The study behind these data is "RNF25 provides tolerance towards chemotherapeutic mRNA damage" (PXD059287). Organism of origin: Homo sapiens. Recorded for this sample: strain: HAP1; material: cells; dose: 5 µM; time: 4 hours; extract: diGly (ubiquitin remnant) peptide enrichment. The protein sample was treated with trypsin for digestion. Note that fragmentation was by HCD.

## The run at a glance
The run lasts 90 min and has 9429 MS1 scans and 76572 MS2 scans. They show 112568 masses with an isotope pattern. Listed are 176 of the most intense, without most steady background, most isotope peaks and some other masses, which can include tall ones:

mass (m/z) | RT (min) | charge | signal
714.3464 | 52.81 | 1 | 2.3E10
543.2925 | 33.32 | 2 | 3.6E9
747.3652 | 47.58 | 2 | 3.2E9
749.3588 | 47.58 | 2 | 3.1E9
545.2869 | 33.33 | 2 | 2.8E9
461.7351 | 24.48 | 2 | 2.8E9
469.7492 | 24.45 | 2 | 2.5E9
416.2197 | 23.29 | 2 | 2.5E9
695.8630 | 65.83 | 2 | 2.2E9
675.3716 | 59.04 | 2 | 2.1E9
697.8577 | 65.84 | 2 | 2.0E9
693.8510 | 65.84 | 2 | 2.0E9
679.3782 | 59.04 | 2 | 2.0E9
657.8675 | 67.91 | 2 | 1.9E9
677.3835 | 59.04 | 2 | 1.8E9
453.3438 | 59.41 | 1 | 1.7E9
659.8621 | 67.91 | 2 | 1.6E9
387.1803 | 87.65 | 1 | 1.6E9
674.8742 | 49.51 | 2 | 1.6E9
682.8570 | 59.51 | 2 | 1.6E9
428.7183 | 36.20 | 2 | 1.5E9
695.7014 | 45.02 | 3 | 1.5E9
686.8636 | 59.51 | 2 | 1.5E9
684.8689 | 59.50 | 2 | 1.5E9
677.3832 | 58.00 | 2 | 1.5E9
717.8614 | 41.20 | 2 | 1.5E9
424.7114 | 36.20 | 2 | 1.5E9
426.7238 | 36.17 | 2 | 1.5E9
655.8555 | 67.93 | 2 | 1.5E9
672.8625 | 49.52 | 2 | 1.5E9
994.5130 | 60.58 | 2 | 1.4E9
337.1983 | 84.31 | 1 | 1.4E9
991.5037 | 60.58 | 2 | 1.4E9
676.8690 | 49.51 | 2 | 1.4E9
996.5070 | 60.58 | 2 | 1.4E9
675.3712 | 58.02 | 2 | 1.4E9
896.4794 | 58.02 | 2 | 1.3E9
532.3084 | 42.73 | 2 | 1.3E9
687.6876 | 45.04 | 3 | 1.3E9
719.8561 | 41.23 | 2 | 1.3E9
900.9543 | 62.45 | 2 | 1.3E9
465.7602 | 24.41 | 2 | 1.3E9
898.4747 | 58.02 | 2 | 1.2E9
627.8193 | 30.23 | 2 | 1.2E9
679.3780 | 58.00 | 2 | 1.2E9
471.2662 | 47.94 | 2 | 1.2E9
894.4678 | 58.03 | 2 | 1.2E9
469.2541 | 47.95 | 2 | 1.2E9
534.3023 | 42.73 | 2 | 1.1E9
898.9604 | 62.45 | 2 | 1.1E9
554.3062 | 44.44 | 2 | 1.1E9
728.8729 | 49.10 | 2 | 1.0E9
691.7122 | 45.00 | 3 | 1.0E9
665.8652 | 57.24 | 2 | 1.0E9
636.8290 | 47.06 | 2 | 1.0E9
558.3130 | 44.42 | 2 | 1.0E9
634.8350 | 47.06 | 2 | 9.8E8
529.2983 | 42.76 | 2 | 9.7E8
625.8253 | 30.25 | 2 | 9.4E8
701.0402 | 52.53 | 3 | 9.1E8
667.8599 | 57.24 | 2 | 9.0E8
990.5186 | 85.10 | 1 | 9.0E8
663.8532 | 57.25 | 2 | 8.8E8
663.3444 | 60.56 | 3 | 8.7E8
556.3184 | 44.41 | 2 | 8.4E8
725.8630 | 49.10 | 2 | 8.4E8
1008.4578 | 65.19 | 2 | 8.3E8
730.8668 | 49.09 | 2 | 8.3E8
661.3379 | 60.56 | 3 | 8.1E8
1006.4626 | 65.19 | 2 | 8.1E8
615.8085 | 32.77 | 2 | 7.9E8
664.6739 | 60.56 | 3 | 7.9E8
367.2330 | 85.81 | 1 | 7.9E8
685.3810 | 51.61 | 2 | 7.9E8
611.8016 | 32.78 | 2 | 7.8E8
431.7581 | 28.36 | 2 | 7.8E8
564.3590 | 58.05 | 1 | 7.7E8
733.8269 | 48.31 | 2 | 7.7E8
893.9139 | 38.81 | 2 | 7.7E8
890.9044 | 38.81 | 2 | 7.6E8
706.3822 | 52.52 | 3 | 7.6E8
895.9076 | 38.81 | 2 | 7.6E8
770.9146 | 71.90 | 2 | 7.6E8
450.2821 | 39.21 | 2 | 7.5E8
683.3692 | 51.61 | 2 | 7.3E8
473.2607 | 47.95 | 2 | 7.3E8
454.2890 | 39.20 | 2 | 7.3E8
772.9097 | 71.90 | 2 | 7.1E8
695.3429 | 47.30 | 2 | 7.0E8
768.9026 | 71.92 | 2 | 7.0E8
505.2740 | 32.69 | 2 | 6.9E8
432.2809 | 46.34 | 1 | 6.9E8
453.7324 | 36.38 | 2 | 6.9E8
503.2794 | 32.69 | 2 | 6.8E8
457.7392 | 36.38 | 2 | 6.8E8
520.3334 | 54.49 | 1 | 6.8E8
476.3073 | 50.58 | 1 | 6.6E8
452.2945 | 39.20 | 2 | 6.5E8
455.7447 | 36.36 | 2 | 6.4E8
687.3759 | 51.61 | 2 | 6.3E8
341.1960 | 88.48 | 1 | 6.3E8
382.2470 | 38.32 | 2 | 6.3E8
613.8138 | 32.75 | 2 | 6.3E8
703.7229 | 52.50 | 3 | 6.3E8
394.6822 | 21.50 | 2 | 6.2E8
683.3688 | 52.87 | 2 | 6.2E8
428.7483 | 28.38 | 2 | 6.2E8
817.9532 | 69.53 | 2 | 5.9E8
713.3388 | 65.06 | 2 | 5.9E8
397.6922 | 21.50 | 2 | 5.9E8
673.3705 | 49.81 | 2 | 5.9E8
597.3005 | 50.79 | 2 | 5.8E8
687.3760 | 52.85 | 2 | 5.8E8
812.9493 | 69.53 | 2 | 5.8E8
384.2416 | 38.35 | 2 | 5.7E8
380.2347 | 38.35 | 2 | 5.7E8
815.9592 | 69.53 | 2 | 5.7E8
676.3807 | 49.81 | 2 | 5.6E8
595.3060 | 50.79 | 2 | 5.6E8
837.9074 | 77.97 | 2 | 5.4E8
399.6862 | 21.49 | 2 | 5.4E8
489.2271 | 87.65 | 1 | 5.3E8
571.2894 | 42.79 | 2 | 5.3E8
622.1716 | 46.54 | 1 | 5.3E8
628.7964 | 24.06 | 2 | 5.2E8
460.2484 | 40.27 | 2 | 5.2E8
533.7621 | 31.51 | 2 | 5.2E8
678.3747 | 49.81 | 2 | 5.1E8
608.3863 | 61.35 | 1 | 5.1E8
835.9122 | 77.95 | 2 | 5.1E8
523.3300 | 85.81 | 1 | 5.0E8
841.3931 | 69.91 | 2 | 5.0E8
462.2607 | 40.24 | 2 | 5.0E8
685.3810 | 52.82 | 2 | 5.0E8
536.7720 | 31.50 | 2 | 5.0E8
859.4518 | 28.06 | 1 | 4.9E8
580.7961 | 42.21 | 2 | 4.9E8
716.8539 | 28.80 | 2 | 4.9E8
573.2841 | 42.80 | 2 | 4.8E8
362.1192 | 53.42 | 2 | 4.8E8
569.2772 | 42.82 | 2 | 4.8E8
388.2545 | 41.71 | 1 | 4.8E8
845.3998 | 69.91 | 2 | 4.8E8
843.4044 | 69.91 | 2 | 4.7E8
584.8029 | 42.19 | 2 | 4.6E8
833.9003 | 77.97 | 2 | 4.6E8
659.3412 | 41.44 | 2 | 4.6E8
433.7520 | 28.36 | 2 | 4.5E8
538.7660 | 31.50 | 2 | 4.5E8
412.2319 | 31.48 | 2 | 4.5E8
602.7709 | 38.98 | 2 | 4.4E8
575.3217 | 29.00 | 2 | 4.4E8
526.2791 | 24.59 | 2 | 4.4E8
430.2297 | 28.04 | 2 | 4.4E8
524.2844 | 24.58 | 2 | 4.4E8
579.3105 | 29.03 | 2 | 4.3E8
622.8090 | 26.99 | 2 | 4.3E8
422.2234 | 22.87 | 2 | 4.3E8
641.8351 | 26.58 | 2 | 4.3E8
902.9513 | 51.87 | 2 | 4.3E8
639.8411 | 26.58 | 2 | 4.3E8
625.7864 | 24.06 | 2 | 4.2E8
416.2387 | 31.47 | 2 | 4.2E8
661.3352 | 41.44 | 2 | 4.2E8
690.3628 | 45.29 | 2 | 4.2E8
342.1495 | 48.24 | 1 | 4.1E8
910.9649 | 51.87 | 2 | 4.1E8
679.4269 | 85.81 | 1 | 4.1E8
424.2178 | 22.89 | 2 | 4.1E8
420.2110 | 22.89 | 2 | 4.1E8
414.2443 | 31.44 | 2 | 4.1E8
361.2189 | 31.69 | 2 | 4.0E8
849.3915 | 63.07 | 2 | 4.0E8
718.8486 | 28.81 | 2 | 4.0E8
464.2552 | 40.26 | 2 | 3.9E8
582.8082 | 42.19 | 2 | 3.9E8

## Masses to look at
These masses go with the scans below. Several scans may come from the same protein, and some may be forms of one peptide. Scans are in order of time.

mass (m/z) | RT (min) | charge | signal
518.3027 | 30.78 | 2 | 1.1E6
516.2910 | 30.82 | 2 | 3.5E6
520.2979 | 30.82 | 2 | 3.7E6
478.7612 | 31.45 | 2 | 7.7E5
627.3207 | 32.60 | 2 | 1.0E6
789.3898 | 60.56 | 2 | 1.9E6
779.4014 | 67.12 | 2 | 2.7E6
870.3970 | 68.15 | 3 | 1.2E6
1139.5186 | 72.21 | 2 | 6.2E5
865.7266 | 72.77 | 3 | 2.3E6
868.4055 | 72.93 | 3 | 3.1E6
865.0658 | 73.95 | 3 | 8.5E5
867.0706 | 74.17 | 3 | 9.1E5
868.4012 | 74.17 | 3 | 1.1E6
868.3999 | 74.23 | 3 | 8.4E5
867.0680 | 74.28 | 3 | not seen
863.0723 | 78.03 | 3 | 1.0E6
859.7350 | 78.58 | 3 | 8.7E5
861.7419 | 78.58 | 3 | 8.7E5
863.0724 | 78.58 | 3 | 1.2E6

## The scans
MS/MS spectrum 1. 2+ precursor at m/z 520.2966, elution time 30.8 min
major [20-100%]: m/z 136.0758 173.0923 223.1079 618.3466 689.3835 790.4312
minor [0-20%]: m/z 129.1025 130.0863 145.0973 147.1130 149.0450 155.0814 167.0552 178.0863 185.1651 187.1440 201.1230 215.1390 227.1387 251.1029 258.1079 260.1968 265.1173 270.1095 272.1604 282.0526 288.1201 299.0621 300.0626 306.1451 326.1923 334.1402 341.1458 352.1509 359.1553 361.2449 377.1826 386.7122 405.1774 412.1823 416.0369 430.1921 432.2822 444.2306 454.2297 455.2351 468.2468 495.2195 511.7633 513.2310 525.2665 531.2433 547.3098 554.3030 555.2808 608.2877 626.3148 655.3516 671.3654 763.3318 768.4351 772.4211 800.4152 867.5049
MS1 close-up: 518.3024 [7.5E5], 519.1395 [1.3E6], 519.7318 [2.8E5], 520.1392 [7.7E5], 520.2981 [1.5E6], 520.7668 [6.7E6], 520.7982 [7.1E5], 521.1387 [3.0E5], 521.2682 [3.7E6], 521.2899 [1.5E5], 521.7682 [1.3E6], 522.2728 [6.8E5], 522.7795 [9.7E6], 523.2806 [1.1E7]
Explained peaks: 145.0973 (a2), 155.0814 (b2-H2O), 173.0923 (b2), 272.1604 (b3), 326.1923 (y3), 455.2351 (y4), 554.3030 (y5), 655.3516 (y6), 768.4351 (y7), 867.5049 (y8)
Proposed peptide: TAVITVENGK(+8.01) (99%)

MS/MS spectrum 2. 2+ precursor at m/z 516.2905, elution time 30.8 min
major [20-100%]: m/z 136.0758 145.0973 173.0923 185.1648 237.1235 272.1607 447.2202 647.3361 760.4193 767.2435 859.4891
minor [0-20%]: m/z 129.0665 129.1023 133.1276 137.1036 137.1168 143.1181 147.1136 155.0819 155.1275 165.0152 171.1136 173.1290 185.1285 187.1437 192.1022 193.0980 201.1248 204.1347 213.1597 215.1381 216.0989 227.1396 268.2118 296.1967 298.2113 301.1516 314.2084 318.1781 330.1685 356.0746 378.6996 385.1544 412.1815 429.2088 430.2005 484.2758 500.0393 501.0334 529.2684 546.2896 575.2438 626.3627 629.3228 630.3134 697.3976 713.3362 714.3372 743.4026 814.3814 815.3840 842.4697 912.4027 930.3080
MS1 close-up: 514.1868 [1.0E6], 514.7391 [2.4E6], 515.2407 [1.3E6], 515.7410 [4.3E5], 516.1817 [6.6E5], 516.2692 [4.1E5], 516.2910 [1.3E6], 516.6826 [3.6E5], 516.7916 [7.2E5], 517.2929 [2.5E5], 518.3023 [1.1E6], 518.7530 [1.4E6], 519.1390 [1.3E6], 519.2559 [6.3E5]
Compared with scan 1, this peptide measures about 8.01 Da lighter. The peaks in common include scan 1's b2 and b3. Shifted by that mass: that scan's y3 to 318.1781, y4 to 447.2202, y5 to 546.2896, y6 to 647.3361, y7 to 760.4193.
Explained peaks: 129.1023 (y1-H2O), 143.1181 (int AV-CO), 145.0973 (a2), 147.1136 (y1), 155.0819 (b2-H2O), 171.1136 (int AV), 173.0923 (b2), 173.1290 (int TV-CO), 185.1648 (int VI-CO), 187.1437 (int IT-CO), 201.1248 (int TV), 204.1347 (y2), 213.1597 (int VI), 215.1381 (int IT), 272.1607 (b3), 296.1967 (int VIT-H2O), 301.1516 (y3-NH3), 314.2084 (int VIT), 318.1781 (y3), 330.1685 (int TVE), 429.2088 (y4-H2O), 447.2202 (y4), 546.2896 (y5), 629.3228 (y6-H2O), 630.3134 (y6-NH3), 647.3361 (y6), 760.4193 (y7), 842.4697 (y8-NH3), 859.4891 (y8)
Proposed peptide: TAVITVENGK (99%)

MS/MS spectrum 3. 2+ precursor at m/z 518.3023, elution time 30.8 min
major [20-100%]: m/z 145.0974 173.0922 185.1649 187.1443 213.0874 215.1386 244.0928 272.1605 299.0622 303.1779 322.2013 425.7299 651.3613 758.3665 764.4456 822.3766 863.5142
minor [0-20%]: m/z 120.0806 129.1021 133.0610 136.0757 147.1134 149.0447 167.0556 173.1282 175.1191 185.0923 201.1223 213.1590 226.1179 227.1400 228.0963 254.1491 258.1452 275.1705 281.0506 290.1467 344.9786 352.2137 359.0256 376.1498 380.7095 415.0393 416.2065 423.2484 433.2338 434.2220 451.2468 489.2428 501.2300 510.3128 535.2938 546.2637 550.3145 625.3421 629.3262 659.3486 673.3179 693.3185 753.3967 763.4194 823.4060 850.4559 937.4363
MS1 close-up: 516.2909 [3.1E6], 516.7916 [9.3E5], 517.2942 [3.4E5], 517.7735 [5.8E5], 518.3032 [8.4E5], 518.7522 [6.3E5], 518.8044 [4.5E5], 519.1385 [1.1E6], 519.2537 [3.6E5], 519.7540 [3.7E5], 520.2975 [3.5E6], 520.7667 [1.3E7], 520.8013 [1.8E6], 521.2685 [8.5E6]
Against scan 2, the neutral mass is about 4.02 Da heavier. Recurring here: that scan's b2 and b3. Moved by the same mass: scan 2's y3 to 322.2013, y4 to 451.2468, y5 to 550.3145, y6 to 651.3613, y7 to 764.4456.
Explained peaks: 145.0974 (a2), 173.0922 (b2), 254.1491 (b3-H2O), 272.1605 (b3), 322.2013 (y3), 433.2338 (y4-H2O), 434.2220 (y4-NH3), 451.2468 (y4), 550.3145 (y5), 651.3613 (y6), 764.4456 (y7), 863.5142 (y8)
Proposed peptide: TAVITVENGK(+4.03) (99%)

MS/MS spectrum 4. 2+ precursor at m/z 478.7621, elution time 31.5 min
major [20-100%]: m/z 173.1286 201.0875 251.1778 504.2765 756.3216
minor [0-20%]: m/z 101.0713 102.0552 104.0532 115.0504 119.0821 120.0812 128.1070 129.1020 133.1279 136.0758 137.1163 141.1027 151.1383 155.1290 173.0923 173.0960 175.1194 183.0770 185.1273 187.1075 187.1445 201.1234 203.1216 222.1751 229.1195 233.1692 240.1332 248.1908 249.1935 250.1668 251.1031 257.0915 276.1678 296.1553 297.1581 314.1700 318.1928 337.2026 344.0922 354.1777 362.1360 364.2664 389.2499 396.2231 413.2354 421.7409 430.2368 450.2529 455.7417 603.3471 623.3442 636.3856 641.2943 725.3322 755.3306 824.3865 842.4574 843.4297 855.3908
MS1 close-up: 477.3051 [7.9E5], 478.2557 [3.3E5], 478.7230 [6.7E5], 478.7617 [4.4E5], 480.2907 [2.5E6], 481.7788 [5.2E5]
Explained peaks: 101.0713 (imm. Q), 175.1194 (y1), 276.1678 (y2), 354.1777 (b2), 389.2499 (y3), 504.2765 (y4), 603.3471 (y5)
Proposed peptide: (-17.03)-QK(+114.04)VDLTR (85%)

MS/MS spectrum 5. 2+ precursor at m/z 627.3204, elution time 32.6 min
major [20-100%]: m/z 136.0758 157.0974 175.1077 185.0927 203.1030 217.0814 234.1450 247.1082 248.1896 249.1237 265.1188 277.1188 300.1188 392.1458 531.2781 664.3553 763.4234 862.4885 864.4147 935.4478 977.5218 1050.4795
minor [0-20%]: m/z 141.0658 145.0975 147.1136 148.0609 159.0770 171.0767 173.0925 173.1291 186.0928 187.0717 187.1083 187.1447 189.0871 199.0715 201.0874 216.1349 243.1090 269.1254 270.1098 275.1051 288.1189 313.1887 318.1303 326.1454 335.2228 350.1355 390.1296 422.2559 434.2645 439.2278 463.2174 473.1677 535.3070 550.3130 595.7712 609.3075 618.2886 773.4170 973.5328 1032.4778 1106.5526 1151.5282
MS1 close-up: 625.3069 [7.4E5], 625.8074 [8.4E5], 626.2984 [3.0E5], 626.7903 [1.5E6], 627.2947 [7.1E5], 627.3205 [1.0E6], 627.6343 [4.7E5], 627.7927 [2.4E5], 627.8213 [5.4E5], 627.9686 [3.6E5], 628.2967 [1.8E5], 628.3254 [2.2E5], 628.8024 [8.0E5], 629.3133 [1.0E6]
Explained peaks: 248.1896 (y2), 249.1237 (a2), 277.1188 (b2), 313.1887 (int VVN), 335.2228 (y3), 392.1458 (b3), 422.2559 (y4), 550.3130 (y5), 664.3553 (y6), 763.4234 (y7), 862.4885 (y8), 977.5218 (y9), 1106.5526 (y10)
Proposed peptide: FEDVVNQSSPK(+4.03) (99%)

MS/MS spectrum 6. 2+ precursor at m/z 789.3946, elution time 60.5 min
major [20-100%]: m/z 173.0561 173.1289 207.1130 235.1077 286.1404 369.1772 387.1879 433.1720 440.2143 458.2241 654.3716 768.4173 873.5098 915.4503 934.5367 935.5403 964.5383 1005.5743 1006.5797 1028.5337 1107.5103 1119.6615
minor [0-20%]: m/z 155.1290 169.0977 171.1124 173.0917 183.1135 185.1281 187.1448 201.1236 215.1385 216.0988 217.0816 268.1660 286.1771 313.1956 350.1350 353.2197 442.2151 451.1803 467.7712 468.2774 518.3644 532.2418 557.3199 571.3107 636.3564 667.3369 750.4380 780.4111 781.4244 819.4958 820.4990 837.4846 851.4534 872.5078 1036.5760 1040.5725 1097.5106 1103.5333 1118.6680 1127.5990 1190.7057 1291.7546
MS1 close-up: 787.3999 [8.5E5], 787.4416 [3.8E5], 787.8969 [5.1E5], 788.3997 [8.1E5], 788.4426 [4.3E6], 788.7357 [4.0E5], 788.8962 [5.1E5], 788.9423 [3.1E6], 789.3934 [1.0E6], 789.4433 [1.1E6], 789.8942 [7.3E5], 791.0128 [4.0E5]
Explained peaks: 155.1290 (y1), 207.1130 (a2), 235.1077 (b2), 313.1956 (y3), 350.1350 (b3), 433.1720 (b4-H2O), 451.1803 (b4), 458.2241 (y8^2), 532.2418 (b5-H2O), 557.3199 (y5), 636.3564 (y6-H2O), 654.3716 (y6), 768.4173 (y7), 851.4534 (y8-CH4SO), 915.4503 (y8), 964.5383 (y9-CH4SO), 1028.5337 (y9), 1127.5990 (y10)
Proposed peptide: SFDTVIM(+15.99)NPPFGTK(+8.01) (99%)

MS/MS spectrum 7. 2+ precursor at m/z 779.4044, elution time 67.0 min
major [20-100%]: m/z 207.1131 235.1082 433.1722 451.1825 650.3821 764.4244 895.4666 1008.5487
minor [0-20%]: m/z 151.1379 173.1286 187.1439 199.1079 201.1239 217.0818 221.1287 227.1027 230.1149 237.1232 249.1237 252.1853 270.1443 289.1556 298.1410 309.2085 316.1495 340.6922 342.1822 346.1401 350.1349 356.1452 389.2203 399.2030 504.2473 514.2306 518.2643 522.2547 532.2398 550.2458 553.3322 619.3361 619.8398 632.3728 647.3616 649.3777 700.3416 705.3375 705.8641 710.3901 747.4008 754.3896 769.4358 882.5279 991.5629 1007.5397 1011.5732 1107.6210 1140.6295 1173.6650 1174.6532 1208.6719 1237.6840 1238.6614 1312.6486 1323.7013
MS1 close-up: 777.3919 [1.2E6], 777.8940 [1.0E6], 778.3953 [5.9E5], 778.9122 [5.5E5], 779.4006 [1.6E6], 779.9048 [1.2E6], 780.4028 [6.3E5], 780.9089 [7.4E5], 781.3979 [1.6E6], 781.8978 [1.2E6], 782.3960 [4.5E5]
Compared with scan 6, the neutral mass is about 19.98 Da lighter. The peaks in common include that scan's b2, b3 and b4. Shifted by that mass: that scan's y8 to 895.4666, y9 to 1008.5487, y10 to 1107.6210.
Explained peaks: 151.1379 (y1), 173.1286 (int TV-CO), 201.1239 (int TV), 207.1131 (a2), 217.0818 (int DT), 235.1082 (b2), 252.1853 (y2), 298.1410 (int DTV-H2O), 309.2085 (y3), 316.1495 (int DTV), 342.1822 (int PPF), 350.1349 (b3), 399.2030 (int PPFG), 433.1722 (b4-H2O), 451.1825 (b4), 522.2547 (a5), 532.2398 (b5-H2O), 550.2458 (b5), 553.3322 (y5), 632.3728 (y6-H2O), 650.3821 (y6), 747.4008 (y7-NH3), 764.4244 (y7), 895.4666 (y8), 1008.5487 (y9), 1107.6210 (y10), 1208.6719 (y11), 1323.7013 (y12)
Proposed peptide: SFDTVIMNPPFGTK(+4.03) (99%)

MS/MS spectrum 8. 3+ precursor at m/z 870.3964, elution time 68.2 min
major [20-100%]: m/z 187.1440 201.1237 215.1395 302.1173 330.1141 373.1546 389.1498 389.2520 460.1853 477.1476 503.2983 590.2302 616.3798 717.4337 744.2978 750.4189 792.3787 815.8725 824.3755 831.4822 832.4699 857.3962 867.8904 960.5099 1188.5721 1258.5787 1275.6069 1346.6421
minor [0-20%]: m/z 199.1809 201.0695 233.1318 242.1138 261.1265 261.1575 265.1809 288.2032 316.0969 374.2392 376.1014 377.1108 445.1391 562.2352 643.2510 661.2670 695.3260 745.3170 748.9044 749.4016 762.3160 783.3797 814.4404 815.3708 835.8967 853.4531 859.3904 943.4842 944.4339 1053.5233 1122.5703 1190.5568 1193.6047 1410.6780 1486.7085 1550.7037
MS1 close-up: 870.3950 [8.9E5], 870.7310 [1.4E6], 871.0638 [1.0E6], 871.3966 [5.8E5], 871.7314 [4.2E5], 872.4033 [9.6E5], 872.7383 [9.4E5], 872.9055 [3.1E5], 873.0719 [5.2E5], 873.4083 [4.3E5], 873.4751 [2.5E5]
Explained peaks: 187.1440 (int TI-CO), 201.1237 (int IS), 215.1395 (int TI), 233.1318 (int M[+15.9949]I-CO), 242.1138 (int SPG), 261.1265 (int M[+15.9949]I), 288.2032 (y2), 302.1173 (a2), 316.0969 (int SC[+125.0477]), 330.1141 (b2), 373.1546 (int PGM[+15.9949]A), 376.1014 (int C[+125.0477]M[+15.9949]), 389.1498 (int SPGM[+15.9949]), 389.2520 (y3), 445.1391 (int SC[+125.0477]E), 460.1853 (int PGM[+15.9949]AS), 477.1476 (b3), 503.2983 (y4), 562.2352 (a4), 590.2302 (b4), 616.3798 (y5), 643.2510 (b5-H2O), 661.2670 (b5), 717.4337 (y6), 744.2978 (b6-H2O), 762.3160 (b6), 792.3787 (y14-CH4SO^2), 814.4404 (y7-NH3), 815.3708 (y14-H2O^2), 815.8725 (y14-NH3^2), 824.3755 (y14^2), 831.4822 (y7), 835.8967 (y15-CH4SO^2), 857.3962 (b7-H2O), 859.3904 (y15-NH3^2), 867.8904 (y15^2), 943.4842 (y8-NH3), 944.4339 (b8-H2O), 960.5099 (y8), 1188.5721 (y9), 1258.5787 (y10-NH3), 1275.6069 (y10), 1346.6421 (y11), 1486.7085 (y13-CH4SO), 1550.7037 (y13)
Proposed peptide: TC[+125.0477]M[+15.9949]IATISPGM[+15.9949]ASC[+125.0477]ENTLNTLR (90%)

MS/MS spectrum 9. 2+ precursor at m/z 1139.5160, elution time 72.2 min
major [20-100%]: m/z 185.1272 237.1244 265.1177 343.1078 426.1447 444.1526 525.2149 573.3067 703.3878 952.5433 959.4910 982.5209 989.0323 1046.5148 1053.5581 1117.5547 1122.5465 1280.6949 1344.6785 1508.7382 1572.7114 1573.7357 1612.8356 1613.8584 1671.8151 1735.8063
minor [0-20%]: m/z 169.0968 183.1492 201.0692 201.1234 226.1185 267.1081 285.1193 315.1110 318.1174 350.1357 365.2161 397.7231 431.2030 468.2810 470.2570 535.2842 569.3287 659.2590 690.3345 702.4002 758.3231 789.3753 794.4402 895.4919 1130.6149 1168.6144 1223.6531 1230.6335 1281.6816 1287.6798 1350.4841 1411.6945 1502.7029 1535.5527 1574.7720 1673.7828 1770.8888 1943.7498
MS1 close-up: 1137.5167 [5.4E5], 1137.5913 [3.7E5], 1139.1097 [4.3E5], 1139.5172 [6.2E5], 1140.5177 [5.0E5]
Explained peaks: 185.1272 (y1), 315.1110 (a2), 343.1078 (b2), 426.1447 (b3-H2O), 444.1526 (b3), 525.2149 (b4-H2O), 573.3067 (y4), 789.3753 (y6), 895.4919 (y8-CH4SO), 959.4910 (y8), 982.5209 (y9-CH4SO), 1046.5148 (y9), 1053.5581 (y10-CH4SO), 1117.5547 (y10), 1230.6335 (y11), 1287.6798 (y12), 1344.6785 (y13), 1508.7382 (y14-CH4SO), 1735.8063 (y15)
Proposed peptide: NC[+125.0477]TVYC[+125.0477]GGIASGLTDQLM[+15.9949]R[+10.0083] (90%)

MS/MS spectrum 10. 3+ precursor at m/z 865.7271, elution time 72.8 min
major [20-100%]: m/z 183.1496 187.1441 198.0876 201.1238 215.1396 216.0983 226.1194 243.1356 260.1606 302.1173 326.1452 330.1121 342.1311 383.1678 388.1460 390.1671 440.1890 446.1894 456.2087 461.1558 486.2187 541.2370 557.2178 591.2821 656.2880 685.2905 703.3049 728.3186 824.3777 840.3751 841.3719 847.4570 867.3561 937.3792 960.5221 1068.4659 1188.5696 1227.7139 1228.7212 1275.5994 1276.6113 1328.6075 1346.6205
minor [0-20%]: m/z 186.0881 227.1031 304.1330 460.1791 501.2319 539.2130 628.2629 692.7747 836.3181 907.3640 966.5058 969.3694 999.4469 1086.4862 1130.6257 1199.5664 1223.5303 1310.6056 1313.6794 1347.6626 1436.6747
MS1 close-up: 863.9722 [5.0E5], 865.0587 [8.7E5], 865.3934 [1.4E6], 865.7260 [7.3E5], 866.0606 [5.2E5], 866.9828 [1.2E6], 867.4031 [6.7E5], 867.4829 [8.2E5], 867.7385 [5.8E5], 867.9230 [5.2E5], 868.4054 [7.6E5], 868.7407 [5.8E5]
Explained peaks: 302.1173 (a2), 330.1121 (b2), 461.1558 (b3), 728.3186 (b6-H2O), 824.3777 (y14^2), 1188.5696 (y9), 1275.5994 (y10), 1276.6113 (y10+i)
Proposed peptide: TC[+125.0477]MIATISPGM[+15.9949]ASC[+125.0477]ENTLNTLR as its M+2 isotope (80%)

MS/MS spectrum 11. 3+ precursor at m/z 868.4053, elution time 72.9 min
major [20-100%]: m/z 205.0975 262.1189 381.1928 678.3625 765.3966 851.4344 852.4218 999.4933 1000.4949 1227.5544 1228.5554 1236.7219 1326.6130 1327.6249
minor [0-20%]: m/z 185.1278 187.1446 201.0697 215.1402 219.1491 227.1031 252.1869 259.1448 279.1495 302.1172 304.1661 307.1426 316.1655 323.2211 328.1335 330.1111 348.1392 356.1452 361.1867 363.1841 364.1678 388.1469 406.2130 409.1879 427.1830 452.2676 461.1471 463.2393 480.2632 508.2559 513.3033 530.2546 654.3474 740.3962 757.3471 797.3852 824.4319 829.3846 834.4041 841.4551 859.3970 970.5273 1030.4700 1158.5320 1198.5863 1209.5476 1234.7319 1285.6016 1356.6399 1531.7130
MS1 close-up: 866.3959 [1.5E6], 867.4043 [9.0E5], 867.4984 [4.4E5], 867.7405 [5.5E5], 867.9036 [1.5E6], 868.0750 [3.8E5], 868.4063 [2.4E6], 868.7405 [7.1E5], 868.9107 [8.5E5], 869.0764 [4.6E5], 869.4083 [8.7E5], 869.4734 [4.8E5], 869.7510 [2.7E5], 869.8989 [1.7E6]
Explained peaks: 185.1278 (y1), 302.1172 (a2), 330.1111 (b2), 461.1471 (b3), 513.3033 (y4), 797.3852 (y14-CH4SO^2), 829.3846 (y14^2), 859.3970 (b7), 970.5273 (y8), 1198.5863 (y9), 1285.6016 (y10), 1356.6399 (y11)
Proposed peptide: TC[+125.0477]MIATISPGM[+15.9949]ASC[+125.0477]ENTLNTLR[+10.0083] (75%)

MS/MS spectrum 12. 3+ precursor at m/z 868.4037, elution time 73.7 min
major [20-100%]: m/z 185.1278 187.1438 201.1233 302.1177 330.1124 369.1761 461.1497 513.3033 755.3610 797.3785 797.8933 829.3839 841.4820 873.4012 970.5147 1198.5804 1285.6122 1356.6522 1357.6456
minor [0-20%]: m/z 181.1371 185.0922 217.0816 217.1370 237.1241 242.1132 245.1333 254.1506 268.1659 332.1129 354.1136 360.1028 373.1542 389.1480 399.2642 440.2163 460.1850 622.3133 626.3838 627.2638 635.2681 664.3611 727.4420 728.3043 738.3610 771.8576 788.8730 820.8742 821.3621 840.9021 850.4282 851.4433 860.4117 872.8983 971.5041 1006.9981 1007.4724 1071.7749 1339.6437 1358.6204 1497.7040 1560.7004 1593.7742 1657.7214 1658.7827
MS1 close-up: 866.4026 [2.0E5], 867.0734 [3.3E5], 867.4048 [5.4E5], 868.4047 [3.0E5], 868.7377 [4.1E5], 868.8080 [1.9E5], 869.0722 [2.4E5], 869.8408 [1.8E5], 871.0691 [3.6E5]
Explained peaks: 185.0922 (int SP), 185.1278 (y1), 201.1233 (int IS), 217.1370 (int MI-CO), 242.1132 (int SPG), 245.1333 (int MI), 302.1177 (a2), 330.1124 (b2), 332.1129 (int C[+125.0477]M-CO), 360.1028 (int C[+125.0477]M), 373.1542 (int PGM[+15.9949]A), 389.1480 (int SPGM[+15.9949]), 399.2642 (y3), 460.1850 (int PGM[+15.9949]AS), 461.1497 (b3), 513.3033 (y4), 626.3838 (y5), 627.2638 (b5-H2O), 727.4420 (y6), 728.3043 (b6-H2O), 771.8576 (y13-H2O^2), 820.8742 (y14-NH3^2), 829.3839 (y14^2), 840.9021 (y15-CH4SO^2), 841.4820 (y7), 872.8983 (y15^2), 873.4012 (y15^2+i), 970.5147 (y8), 1198.5804 (y9), 1285.6122 (y10), 1356.6522 (y11), 1357.6456 (y11+i), 1560.7004 (y13)
Proposed peptide: TC[+125.0477]MIATISPGM[+15.9949]ASC[+125.0477]ENTLNTLR[+10.0083] (85%)

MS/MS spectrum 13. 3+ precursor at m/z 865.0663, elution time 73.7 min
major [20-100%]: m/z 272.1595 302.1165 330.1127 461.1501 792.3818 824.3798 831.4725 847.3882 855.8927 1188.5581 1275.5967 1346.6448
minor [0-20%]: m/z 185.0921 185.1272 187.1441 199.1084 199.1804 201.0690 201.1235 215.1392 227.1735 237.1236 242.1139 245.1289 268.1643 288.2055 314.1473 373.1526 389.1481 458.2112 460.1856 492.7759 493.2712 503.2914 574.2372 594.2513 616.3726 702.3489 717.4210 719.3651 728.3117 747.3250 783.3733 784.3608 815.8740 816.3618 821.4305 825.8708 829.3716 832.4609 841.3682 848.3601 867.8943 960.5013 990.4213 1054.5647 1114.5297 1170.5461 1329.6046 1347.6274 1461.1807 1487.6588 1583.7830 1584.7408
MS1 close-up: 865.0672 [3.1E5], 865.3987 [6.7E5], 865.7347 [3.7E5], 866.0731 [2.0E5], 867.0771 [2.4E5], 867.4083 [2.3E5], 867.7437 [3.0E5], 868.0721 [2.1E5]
Compared with scan 8, the neutral mass is about 15.99 Da lighter. Shared peaks include scan 8's y6, y7, y8, y9, y10, y11, y14^2 and y15^2. Shifted by that mass: that scan's b3 to 461.1501, b4 to 574.2372.
Explained peaks: 185.0921 (int SP), 185.1272 (int IA), 187.1441 (int TI-CO), 201.1235 (int IS), 215.1392 (int TI), 242.1139 (int SPG), 245.1289 (int MI), 288.2055 (y2), 302.1165 (a2), 330.1127 (b2), 373.1526 (int PGM[+15.9949]A), 389.1481 (int SPGM[+15.9949]), 460.1856 (int PGM[+15.9949]AS), 461.1501 (b3), 503.2914 (y4), 574.2372 (b4), 616.3726 (y5), 717.4210 (y6), 728.3117 (b6-H2O), 747.3250 (y12^2), 815.8740 (y14-NH3^2), 824.3798 (y14^2), 831.4725 (y7), 867.8943 (y15^2), 960.5013 (y8), 1170.5461 (y9-H2O), 1188.5581 (y9), 1275.5967 (y10), 1329.6046 (y11-NH3), 1346.6448 (y11)
Proposed peptide: TC[+125.0477]MIATISPGM[+15.9949]ASC[+125.0477]ENTLNTLR (90%)

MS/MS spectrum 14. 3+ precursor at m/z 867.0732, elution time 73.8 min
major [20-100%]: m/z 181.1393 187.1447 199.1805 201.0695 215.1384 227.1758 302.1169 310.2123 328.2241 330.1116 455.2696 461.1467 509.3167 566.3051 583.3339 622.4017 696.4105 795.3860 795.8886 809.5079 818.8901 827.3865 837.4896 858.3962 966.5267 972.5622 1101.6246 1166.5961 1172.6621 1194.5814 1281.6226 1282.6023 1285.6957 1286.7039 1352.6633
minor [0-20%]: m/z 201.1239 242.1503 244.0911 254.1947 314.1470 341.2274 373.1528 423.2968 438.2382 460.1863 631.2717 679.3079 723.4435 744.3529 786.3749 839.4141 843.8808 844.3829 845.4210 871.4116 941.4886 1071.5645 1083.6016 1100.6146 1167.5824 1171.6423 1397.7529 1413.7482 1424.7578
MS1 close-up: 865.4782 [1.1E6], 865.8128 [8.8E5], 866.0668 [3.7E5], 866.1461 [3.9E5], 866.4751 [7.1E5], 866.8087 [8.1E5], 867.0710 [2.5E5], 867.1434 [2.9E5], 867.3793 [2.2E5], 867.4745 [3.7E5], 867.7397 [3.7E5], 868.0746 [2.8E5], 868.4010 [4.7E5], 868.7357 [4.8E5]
Compared with scan 13, this peptide measures about 6.02 Da heavier. The peaks in common include that scan's b2 and b3. Shifted by that mass: that scan's y4 to 509.3167, y5 to 622.4017, y6 to 723.4435, y7 to 837.4896, y8 to 966.5267.
Explained peaks: 181.1393 (y1), 302.1169 (a2), 330.1116 (b2), 373.1528 (int PGM[+15.9949]A), 460.1863 (int PGM[+15.9949]AS), 461.1467 (b3), 509.3167 (y4), 622.4017 (y5), 723.4435 (y6), 795.3860 (y14-CH4SO^2), 795.8886 (y14-CH4SO^2+i), 827.3865 (y14^2), 837.4896 (y7), 966.5267 (y8), 1194.5814 (y9), 1281.6226 (y10), 1352.6633 (y11)
Proposed peptide: TC[+125.0477]MIATISPGM[+15.9949]ASC[+125.0477]ENTLNTLR[+6.0201] (85%)

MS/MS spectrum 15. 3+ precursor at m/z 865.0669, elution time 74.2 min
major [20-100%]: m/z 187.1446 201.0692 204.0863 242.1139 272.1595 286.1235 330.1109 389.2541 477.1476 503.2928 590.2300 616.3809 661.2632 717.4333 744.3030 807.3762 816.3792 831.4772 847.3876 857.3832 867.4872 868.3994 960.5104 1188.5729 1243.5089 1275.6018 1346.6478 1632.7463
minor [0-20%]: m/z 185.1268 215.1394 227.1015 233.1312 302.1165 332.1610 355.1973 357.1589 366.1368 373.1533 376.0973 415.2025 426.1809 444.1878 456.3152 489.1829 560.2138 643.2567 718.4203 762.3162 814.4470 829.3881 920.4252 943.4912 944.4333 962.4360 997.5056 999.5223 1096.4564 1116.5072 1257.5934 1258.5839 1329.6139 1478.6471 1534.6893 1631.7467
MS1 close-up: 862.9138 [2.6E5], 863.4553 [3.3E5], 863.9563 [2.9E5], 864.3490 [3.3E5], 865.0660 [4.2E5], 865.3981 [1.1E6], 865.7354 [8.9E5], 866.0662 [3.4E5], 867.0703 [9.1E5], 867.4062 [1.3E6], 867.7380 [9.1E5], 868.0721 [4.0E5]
The same precursor as scan 13 and at about the same time. A modification may sit on another residue here, which would move the fragments between the two sites. The peaks in common include scan 13's y4, y5, y6, y7, y8, y9, y10 and y11.
Explained peaks: 185.1268 (int IA), 187.1446 (int TI-CO), 215.1394 (int TI), 242.1139 (int SPG), 286.1235 (int PGM), 302.1165 (a2), 330.1109 (b2), 355.1973 (int ISPG), 357.1589 (int PGMA), 373.1533 (int SPGM), 376.0973 (int C[+125.0477]M[+15.9949]), 389.2541 (y3), 477.1476 (b3), 489.1829 (int C[+125.0477]M[+15.9949]I), 503.2928 (y4), 590.2300 (b4), 616.3809 (y5), 643.2567 (b5-H2O), 661.2632 (b5), 717.4333 (y6), 744.3030 (b6-H2O), 762.3162 (b6), 807.3762 (y14-H2O^2), 814.4470 (y7-NH3), 816.3792 (y14^2), 831.4772 (y7), 857.3832 (b7-H2O), 943.4912 (y8-NH3), 944.4333 (b8-H2O), 960.5104 (y8), 962.4360 (b8), 1116.5072 (b10), 1188.5729 (y9), 1257.5934 (y10-H2O), 1258.5839 (y10-NH3), 1275.6018 (y10), 1329.6139 (y11-NH3), 1346.6478 (y11), 1534.6893 (y13), 1631.7467 (y14), 1632.7463 (y14+i)
Proposed peptide: TC[+125.0477]M[+15.9949]IATISPGMASC[+125.0477]ENTLNTLR (90%)

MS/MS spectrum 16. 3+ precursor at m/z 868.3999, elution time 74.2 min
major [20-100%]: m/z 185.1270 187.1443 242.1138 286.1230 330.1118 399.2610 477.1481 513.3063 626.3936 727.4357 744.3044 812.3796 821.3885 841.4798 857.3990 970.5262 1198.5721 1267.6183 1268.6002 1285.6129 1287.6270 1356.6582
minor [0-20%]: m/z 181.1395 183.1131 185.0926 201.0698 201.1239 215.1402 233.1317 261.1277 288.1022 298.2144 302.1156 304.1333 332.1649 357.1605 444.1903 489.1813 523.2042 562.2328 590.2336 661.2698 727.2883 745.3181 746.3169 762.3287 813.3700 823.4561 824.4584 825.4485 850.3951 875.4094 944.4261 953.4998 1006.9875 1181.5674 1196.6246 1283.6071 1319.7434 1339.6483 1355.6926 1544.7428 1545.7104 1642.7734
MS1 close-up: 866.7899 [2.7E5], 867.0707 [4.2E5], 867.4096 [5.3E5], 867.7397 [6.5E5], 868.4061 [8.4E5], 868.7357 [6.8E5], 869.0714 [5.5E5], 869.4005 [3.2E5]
Same precursor as scan 12. A modification may sit on another residue here, which would move the fragments between the two sites. The peaks in common include that scan's y4, y5, y6, y7, y8, y9, y10 and y11.
Explained peaks: 183.1131 (int IS-H2O), 185.0926 (int SP), 185.1270 (y1), 187.1443 (int TI-CO), 201.1239 (int IS), 215.1402 (int TI), 233.1317 (int M[+15.9949]I-CO), 242.1138 (int SPG), 261.1277 (int M[+15.9949]I), 286.1230 (int PGM), 298.2144 (y2), 302.1156 (a2), 330.1118 (b2), 332.1649 (int M[+15.9949]IA), 357.1605 (int PGMA), 399.2610 (y3), 444.1903 (int PGMAS), 477.1481 (b3), 513.3063 (y4), 590.2336 (b4), 626.3936 (y5), 661.2698 (b5), 727.4357 (y6), 744.3044 (b6-H2O), 762.3287 (b6), 812.3796 (y14-H2O^2), 821.3885 (y14^2), 823.4561 (y7-H2O), 824.4584 (y7-NH3), 841.4798 (y7), 857.3990 (b7-H2O), 875.4094 (b7), 944.4261 (b8-H2O), 953.4998 (y8-NH3), 970.5262 (y8), 1181.5674 (y9-NH3), 1198.5721 (y9), 1267.6183 (y10-H2O), 1268.6002 (y10-NH3), 1285.6129 (y10), 1356.6582 (y11)
Proposed peptide: TC[+125.0477]M[+15.9949]IATISPGMASC[+125.0477]ENTLNTLR[+10.0083] (90%)

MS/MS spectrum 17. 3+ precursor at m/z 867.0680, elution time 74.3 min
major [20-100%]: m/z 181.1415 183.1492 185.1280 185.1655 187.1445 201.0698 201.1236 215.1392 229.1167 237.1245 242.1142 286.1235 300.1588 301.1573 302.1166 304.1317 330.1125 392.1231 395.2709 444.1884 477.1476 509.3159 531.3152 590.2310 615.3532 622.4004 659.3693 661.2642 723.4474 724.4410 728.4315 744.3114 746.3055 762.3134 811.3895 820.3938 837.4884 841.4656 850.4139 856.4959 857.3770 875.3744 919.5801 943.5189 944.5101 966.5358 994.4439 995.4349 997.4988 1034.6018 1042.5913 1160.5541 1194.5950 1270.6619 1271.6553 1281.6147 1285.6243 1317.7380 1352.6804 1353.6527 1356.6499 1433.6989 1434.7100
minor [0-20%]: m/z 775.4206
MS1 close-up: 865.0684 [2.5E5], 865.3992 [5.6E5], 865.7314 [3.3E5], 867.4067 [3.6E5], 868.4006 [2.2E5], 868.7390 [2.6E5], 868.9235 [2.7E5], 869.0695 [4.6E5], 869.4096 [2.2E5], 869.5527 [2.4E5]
The same precursor as scan 14 and at about the same time. A modification may sit on another residue here, which would move the fragments between the two sites. Shared peaks include that scan's y4, y5, y6, y7, y8, y9, y10 and y11.
Explained peaks: 181.1415 (y1), 242.1142 (int SPG), 286.1235 (int PGM), 302.1166 (a2), 330.1125 (b2), 395.2709 (y3), 444.1884 (int PGMAS), 477.1476 (b3), 509.3159 (y4), 590.2310 (b4), 622.4004 (y5), 661.2642 (b5), 723.4474 (y6), 744.3114 (b6-H2O), 762.3134 (b6), 837.4884 (y7), 857.3770 (b7-H2O), 966.5358 (y8), 1194.5950 (y9), 1281.6147 (y10), 1352.6804 (y11)
Proposed peptide: TC[+125.0477]M[+15.9949]IATISPGMASC[+125.0477]ENTLNTLR[+6.0201] (90%)

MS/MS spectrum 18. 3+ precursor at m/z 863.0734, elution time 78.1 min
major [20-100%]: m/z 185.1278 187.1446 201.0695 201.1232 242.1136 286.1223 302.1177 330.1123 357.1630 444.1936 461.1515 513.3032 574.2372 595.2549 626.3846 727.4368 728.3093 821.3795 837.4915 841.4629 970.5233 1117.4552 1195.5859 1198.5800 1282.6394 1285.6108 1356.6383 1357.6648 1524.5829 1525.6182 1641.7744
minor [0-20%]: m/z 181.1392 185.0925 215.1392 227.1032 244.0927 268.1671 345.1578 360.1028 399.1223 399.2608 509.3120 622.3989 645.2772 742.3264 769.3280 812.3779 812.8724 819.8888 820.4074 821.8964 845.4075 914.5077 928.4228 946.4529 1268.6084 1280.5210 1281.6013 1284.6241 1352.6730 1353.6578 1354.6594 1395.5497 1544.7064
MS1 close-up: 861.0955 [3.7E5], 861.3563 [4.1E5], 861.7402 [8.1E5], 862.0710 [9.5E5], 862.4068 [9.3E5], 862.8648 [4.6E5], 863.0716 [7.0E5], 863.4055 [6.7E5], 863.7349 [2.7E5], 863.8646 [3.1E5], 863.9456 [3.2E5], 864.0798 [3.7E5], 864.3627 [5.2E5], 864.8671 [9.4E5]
Compared with scan 16, this peptide measures about 15.98 Da lighter. The peaks in common include that scan's y4, y5, y6, y8, y9, y10, y11 and y14^2. Shifted by that mass: scan 16's b5 to 645.2772.
Explained peaks: 185.0925 (int SP), 185.1278 (y1), 187.1446 (int TI-CO), 201.1232 (int IS), 215.1392 (int TI), 242.1136 (int SPG), 244.0927 (int EN), 286.1223 (int PGM), 302.1177 (a2), 330.1123 (b2), 357.1630 (int PGMA), 360.1028 (int C[+125.0477]M), 399.2608 (y3), 444.1936 (int PGMAS), 461.1515 (b3), 513.3032 (y4), 574.2372 (b4), 626.3846 (y5), 645.2772 (b5), 727.4368 (y6), 728.3093 (b6-H2O), 812.3779 (y14-H2O^2), 812.8724 (y14-NH3^2), 821.3795 (y14^2), 928.4228 (b8-H2O), 946.4529 (b8), 970.5233 (y8), 1198.5800 (y9), 1285.6108 (y10), 1356.6383 (y11), 1544.7064 (y13), 1641.7744 (y14)
Proposed peptide: TC[+125.0477]MIATISPGMASC[+125.0477]ENTLNTLR[+10.0083] (90%)

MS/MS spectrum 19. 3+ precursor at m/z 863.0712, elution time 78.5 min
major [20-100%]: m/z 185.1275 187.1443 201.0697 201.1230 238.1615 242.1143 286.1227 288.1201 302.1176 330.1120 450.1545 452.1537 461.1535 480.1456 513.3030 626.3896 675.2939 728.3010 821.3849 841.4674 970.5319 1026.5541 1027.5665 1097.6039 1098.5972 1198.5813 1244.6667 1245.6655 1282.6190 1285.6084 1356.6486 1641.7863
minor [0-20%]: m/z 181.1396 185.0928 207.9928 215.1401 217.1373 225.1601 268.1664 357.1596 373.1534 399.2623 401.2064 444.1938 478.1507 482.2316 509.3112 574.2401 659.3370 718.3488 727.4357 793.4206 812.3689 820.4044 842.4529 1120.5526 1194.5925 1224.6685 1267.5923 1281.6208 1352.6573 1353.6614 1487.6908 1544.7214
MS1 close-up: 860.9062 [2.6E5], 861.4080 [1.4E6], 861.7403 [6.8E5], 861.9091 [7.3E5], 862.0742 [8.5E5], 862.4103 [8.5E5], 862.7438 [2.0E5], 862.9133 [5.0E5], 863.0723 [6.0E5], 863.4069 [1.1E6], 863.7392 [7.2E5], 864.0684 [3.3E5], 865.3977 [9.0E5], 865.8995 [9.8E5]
Same precursor as scan 18 and at about the same time. The peaks in common include that scan's y6, y8, y9, y10, y11, y13, y14 and y14^2.
Explained peaks: 185.0928 (int SP), 185.1275 (y1), 187.1443 (int TI-CO), 201.1230 (int IS), 215.1401 (int TI), 242.1143 (int SPG), 286.1227 (int PGM), 302.1176 (a2), 330.1120 (b2), 357.1596 (int PGMA), 373.1534 (int SPGM), 399.2623 (y3), 444.1938 (int PGMAS), 461.1535 (b3), 513.3030 (y4), 574.2401 (b4), 626.3896 (y5), 727.4357 (y6), 812.3689 (y14-H2O^2), 821.3849 (y14^2), 841.4674 (y7), 970.5319 (y8), 1120.5526 (y20-H2O^2), 1198.5813 (y9), 1267.5923 (y10-H2O), 1285.6084 (y10), 1356.6486 (y11), 1487.6908 (y12), 1544.7214 (y13), 1641.7863 (y14)
Proposed peptide: TC[+125.0477]MIATISPGMASC[+125.0477]ENTLNTLR[+10.0083] (90%)

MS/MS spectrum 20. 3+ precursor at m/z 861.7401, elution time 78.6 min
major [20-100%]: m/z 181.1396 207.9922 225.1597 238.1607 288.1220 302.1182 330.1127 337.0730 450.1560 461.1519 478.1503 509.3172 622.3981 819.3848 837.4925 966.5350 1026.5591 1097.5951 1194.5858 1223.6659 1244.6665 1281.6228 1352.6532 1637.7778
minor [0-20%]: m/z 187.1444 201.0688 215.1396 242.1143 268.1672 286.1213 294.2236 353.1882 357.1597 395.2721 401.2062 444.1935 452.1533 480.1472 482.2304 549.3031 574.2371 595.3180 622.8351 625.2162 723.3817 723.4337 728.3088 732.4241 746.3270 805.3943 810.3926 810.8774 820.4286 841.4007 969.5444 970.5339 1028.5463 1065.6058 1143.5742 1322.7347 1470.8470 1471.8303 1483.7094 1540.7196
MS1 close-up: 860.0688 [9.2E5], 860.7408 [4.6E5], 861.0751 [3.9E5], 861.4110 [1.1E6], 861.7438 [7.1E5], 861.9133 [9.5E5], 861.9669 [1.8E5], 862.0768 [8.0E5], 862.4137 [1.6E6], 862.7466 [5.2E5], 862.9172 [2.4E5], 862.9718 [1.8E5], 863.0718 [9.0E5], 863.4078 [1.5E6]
Relative to scan 17, the neutral mass is about 15.98 Da lighter. Recurring here: that scan's y3, y4, y5, y7, y8, y9, y10 and y11. Shifted by that mass: that scan's b3 to 461.1519, b4 to 574.2371, b6 to 746.3270.
Explained peaks: 181.1396 (y1), 242.1143 (int SPG), 286.1213 (int PGM), 294.2236 (y2), 302.1182 (a2), 330.1127 (b2), 357.1597 (int PGMA), 395.2721 (y3), 444.1935 (int PGMAS), 461.1519 (b3), 509.3172 (y4), 574.2371 (b4), 622.3981 (y5), 728.3088 (b6-H2O), 746.3270 (b6), 810.3926 (y14-H2O^2), 810.8774 (y14-NH3^2), 819.3848 (y14^2), 837.4925 (y7), 841.4007 (b7-H2O), 966.5350 (y8), 1194.5858 (y9), 1281.6228 (y10), 1352.6532 (y11), 1483.7094 (y12), 1540.7196 (y13), 1637.7778 (y14)
Proposed peptide: TC[+125.0477]MIATISPGMASC[+125.0477]ENTLNTLR[+6.0201] (90%)

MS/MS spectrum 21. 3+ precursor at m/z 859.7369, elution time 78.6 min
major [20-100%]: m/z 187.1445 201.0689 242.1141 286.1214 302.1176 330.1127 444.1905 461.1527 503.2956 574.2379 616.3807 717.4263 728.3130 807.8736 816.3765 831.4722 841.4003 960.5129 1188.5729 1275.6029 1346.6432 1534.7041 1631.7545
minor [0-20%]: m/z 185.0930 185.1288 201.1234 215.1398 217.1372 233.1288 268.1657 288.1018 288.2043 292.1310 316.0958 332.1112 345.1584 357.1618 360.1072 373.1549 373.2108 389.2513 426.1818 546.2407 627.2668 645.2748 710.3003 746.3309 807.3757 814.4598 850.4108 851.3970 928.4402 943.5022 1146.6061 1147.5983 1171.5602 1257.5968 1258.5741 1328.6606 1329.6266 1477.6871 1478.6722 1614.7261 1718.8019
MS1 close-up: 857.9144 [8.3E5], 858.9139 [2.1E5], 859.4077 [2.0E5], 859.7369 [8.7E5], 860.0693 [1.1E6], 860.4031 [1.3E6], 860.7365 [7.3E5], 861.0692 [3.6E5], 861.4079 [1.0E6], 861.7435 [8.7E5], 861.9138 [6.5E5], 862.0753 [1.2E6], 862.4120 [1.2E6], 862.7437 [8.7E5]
Against scan 20, the neutral mass is about 6.01 Da lighter. The peaks in common include that scan's b2, b3, b4 and b6. Shifted by that mass: scan 20's y4 to 503.2956, y5 to 616.3807, y7 to 831.4722, y8 to 960.5129, y9 to 1188.5729.
Explained peaks: 185.0930 (int SP), 185.1288 (int IA), 187.1445 (int TI-CO), 201.1234 (int IS), 215.1398 (int TI), 242.1141 (int SPG), 286.1214 (int PGM), 288.1018 (int SC[+125.0477]-CO), 288.2043 (y2), 302.1176 (a2), 316.0958 (int SC[+125.0477]), 330.1127 (b2), 332.1112 (int C[+125.0477]M-CO), 357.1618 (int PGMA), 360.1072 (int C[+125.0477]M), 373.1549 (int SPGM), 373.2108 (int ATIS), 389.2513 (y3), 444.1905 (int PGMAS), 461.1527 (b3), 503.2956 (y4), 546.2407 (a4), 574.2379 (b4), 616.3807 (y5), 627.2668 (b5-H2O), 645.2748 (b5), 717.4263 (y6), 728.3130 (b6-H2O), 746.3309 (b6), 807.3757 (y14-H2O^2), 807.8736 (y14-NH3^2), 816.3765 (y14^2), 831.4722 (y7), 841.4003 (b7-H2O), 960.5129 (y8), 1188.5729 (y9), 1257.5968 (y10-H2O), 1258.5741 (y10-NH3), 1275.6029 (y10), 1329.6266 (y11-NH3), 1346.6432 (y11), 1477.6871 (y12), 1534.7041 (y13), 1614.7261 (y14-NH3), 1631.7545 (y14), 1718.8019 (y15)
Proposed peptide: TC[+125.0477]MIATISPGMASC[+125.0477]ENTLNTLR (90%)

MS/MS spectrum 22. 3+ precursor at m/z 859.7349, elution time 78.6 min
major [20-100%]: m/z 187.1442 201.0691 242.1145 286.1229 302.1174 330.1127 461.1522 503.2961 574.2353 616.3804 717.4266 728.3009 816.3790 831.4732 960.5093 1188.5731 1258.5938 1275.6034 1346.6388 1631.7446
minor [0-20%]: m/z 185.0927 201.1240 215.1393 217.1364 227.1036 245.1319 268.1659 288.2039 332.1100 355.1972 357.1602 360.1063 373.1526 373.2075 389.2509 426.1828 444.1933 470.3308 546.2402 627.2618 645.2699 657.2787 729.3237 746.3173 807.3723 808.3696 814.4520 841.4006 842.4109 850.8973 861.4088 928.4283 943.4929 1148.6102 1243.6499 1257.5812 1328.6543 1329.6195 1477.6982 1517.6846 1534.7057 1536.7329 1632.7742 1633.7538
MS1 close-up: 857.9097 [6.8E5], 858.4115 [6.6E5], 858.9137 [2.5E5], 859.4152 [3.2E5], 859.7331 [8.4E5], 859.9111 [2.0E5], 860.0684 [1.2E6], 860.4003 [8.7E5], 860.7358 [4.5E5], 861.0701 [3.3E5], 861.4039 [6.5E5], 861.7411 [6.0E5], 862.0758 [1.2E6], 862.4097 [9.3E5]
The same precursor as scan 21 and at about the same time. Recurring here: that scan's y8, y9, y10, y11, y12, y13, y14 and y14^2.
Explained peaks: 185.0927 (int SP), 187.1442 (int TI-CO), 201.1240 (int IS), 215.1393 (int TI), 217.1364 (int MI-CO), 242.1145 (int SPG), 245.1319 (int MI), 286.1229 (int PGM), 288.2039 (y2), 302.1174 (a2), 330.1127 (b2), 332.1100 (int C[+125.0477]M-CO), 355.1972 (int ISPG), 357.1602 (int PGMA), 360.1063 (int C[+125.0477]M), 373.1526 (int SPGM), 373.2075 (int ATIS), 389.2509 (y3), 444.1933 (int PGMAS), 461.1522 (b3), 503.2961 (y4), 546.2402 (a4), 574.2353 (b4), 616.3804 (y5), 627.2618 (b5-H2O), 645.2699 (b5), 717.4266 (y6), 728.3009 (b6-H2O), 746.3173 (b6), 807.3723 (y14-H2O^2), 814.4520 (y7-NH3), 816.3790 (y14^2), 831.4732 (y7), 841.4006 (b7-H2O), 850.8973 (y15-H2O^2), 928.4283 (b8-H2O), 943.4929 (y8-NH3), 960.5093 (y8), 1188.5731 (y9), 1257.5812 (y10-H2O), 1258.5938 (y10-NH3), 1275.6034 (y10), 1329.6195 (y11-NH3), 1346.6388 (y11), 1477.6982 (y12), 1517.6846 (y13-NH3), 1534.7057 (y13), 1631.7446 (y14)
Proposed peptide: TC[+125.0477]MIATISPGMASC[+125.0477]ENTLNTLR (90%)

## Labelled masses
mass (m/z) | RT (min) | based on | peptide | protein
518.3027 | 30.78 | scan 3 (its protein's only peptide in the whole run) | TAVITVENGK(+4.03) | AADAT (rests on one peptide)
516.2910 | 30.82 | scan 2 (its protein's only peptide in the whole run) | TAVITVENGK | AADAT (rests on one peptide)
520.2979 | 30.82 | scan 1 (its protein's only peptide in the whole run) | TAVITVENGK(+8.01) | AADAT (rests on one peptide)
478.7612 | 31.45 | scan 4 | (-17.03)-QK(+114.04)VDLTR | KIF2A (or a close relative)
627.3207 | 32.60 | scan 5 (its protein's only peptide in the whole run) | FEDVVNQSSPK(+4.03) | TIAL1 (rests on one peptide)
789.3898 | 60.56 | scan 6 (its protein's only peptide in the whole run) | SFDTVIM(+15.99)NPPFGTK(+8.01) | METTL5 (rests on one peptide)
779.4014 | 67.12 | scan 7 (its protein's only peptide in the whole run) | SFDTVIMNPPFGTK(+4.03) | METTL5 (rests on one peptide)
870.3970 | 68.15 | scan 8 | TC[+125.0477]M[+15.9949]IATISPGM[+15.9949]ASC[+125.0477]ENTLNTLR | KIF2A
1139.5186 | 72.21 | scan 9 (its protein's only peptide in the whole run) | NC[+125.0477]TVYC[+125.0477]GGIASGLTDQLM[+15.9949]R[+10.0083] | TIAL1 (rests on one peptide)
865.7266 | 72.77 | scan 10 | TC[+125.0477]MIATISPGM[+15.9949]ASC[+125.0477]ENTLNTLR as its M+2 isotope (uncertain) | KIF2A, if the peptide is right
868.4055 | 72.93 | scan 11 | TC[+125.0477]MIATISPGM[+15.9949]ASC[+125.0477]ENTLNTLR[+10.0083] (uncertain) | KIF2A, if the peptide is right
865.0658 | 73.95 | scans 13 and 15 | TC[+125.0477]M[+15.9949]IATISPGMASC[+125.0477]ENTLNTLR | KIF2A
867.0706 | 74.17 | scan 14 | TC[+125.0477]MIATISPGM[+15.9949]ASC[+125.0477]ENTLNTLR[+6.0201] | KIF2A
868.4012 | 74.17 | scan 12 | TC[+125.0477]MIATISPGM[+15.9949]ASC[+125.0477]ENTLNTLR[+10.0083] | KIF2A
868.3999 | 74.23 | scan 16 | TC[+125.0477]M[+15.9949]IATISPGMASC[+125.0477]ENTLNTLR[+10.0083] | KIF2A
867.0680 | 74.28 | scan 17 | TC[+125.0477]M[+15.9949]IATISPGMASC[+125.0477]ENTLNTLR[+6.0201] | KIF2A
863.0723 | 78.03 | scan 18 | TC[+125.0477]MIATISPGMASC[+125.0477]ENTLNTLR[+10.0083] | KIF2A
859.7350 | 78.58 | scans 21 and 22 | TC[+125.0477]MIATISPGMASC[+125.0477]ENTLNTLR | KIF2A
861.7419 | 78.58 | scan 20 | TC[+125.0477]MIATISPGMASC[+125.0477]ENTLNTLR[+6.0201] | KIF2A
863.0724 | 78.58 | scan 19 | TC[+125.0477]MIATISPGMASC[+125.0477]ENTLNTLR[+10.0083] | KIF2A

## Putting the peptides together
- Scans 4, 8, 12, 13, 14, 15, 16, 17, 18, 19, 20, 21 and 22: 2 peptides of Kinesin-like protein KIF2A (KIF2A, O00139). These scans cover residues 261-267 and 524-545 of its 706 residues. 1 of the peptides could also come from a close relative. Scans 10 and 11 may belong here too.
- Scans 5 and 9: 2 peptides of Nucleolysin TIAR (TIAL1, Q01085). These scans cover residues 193-222 of its 375 residues.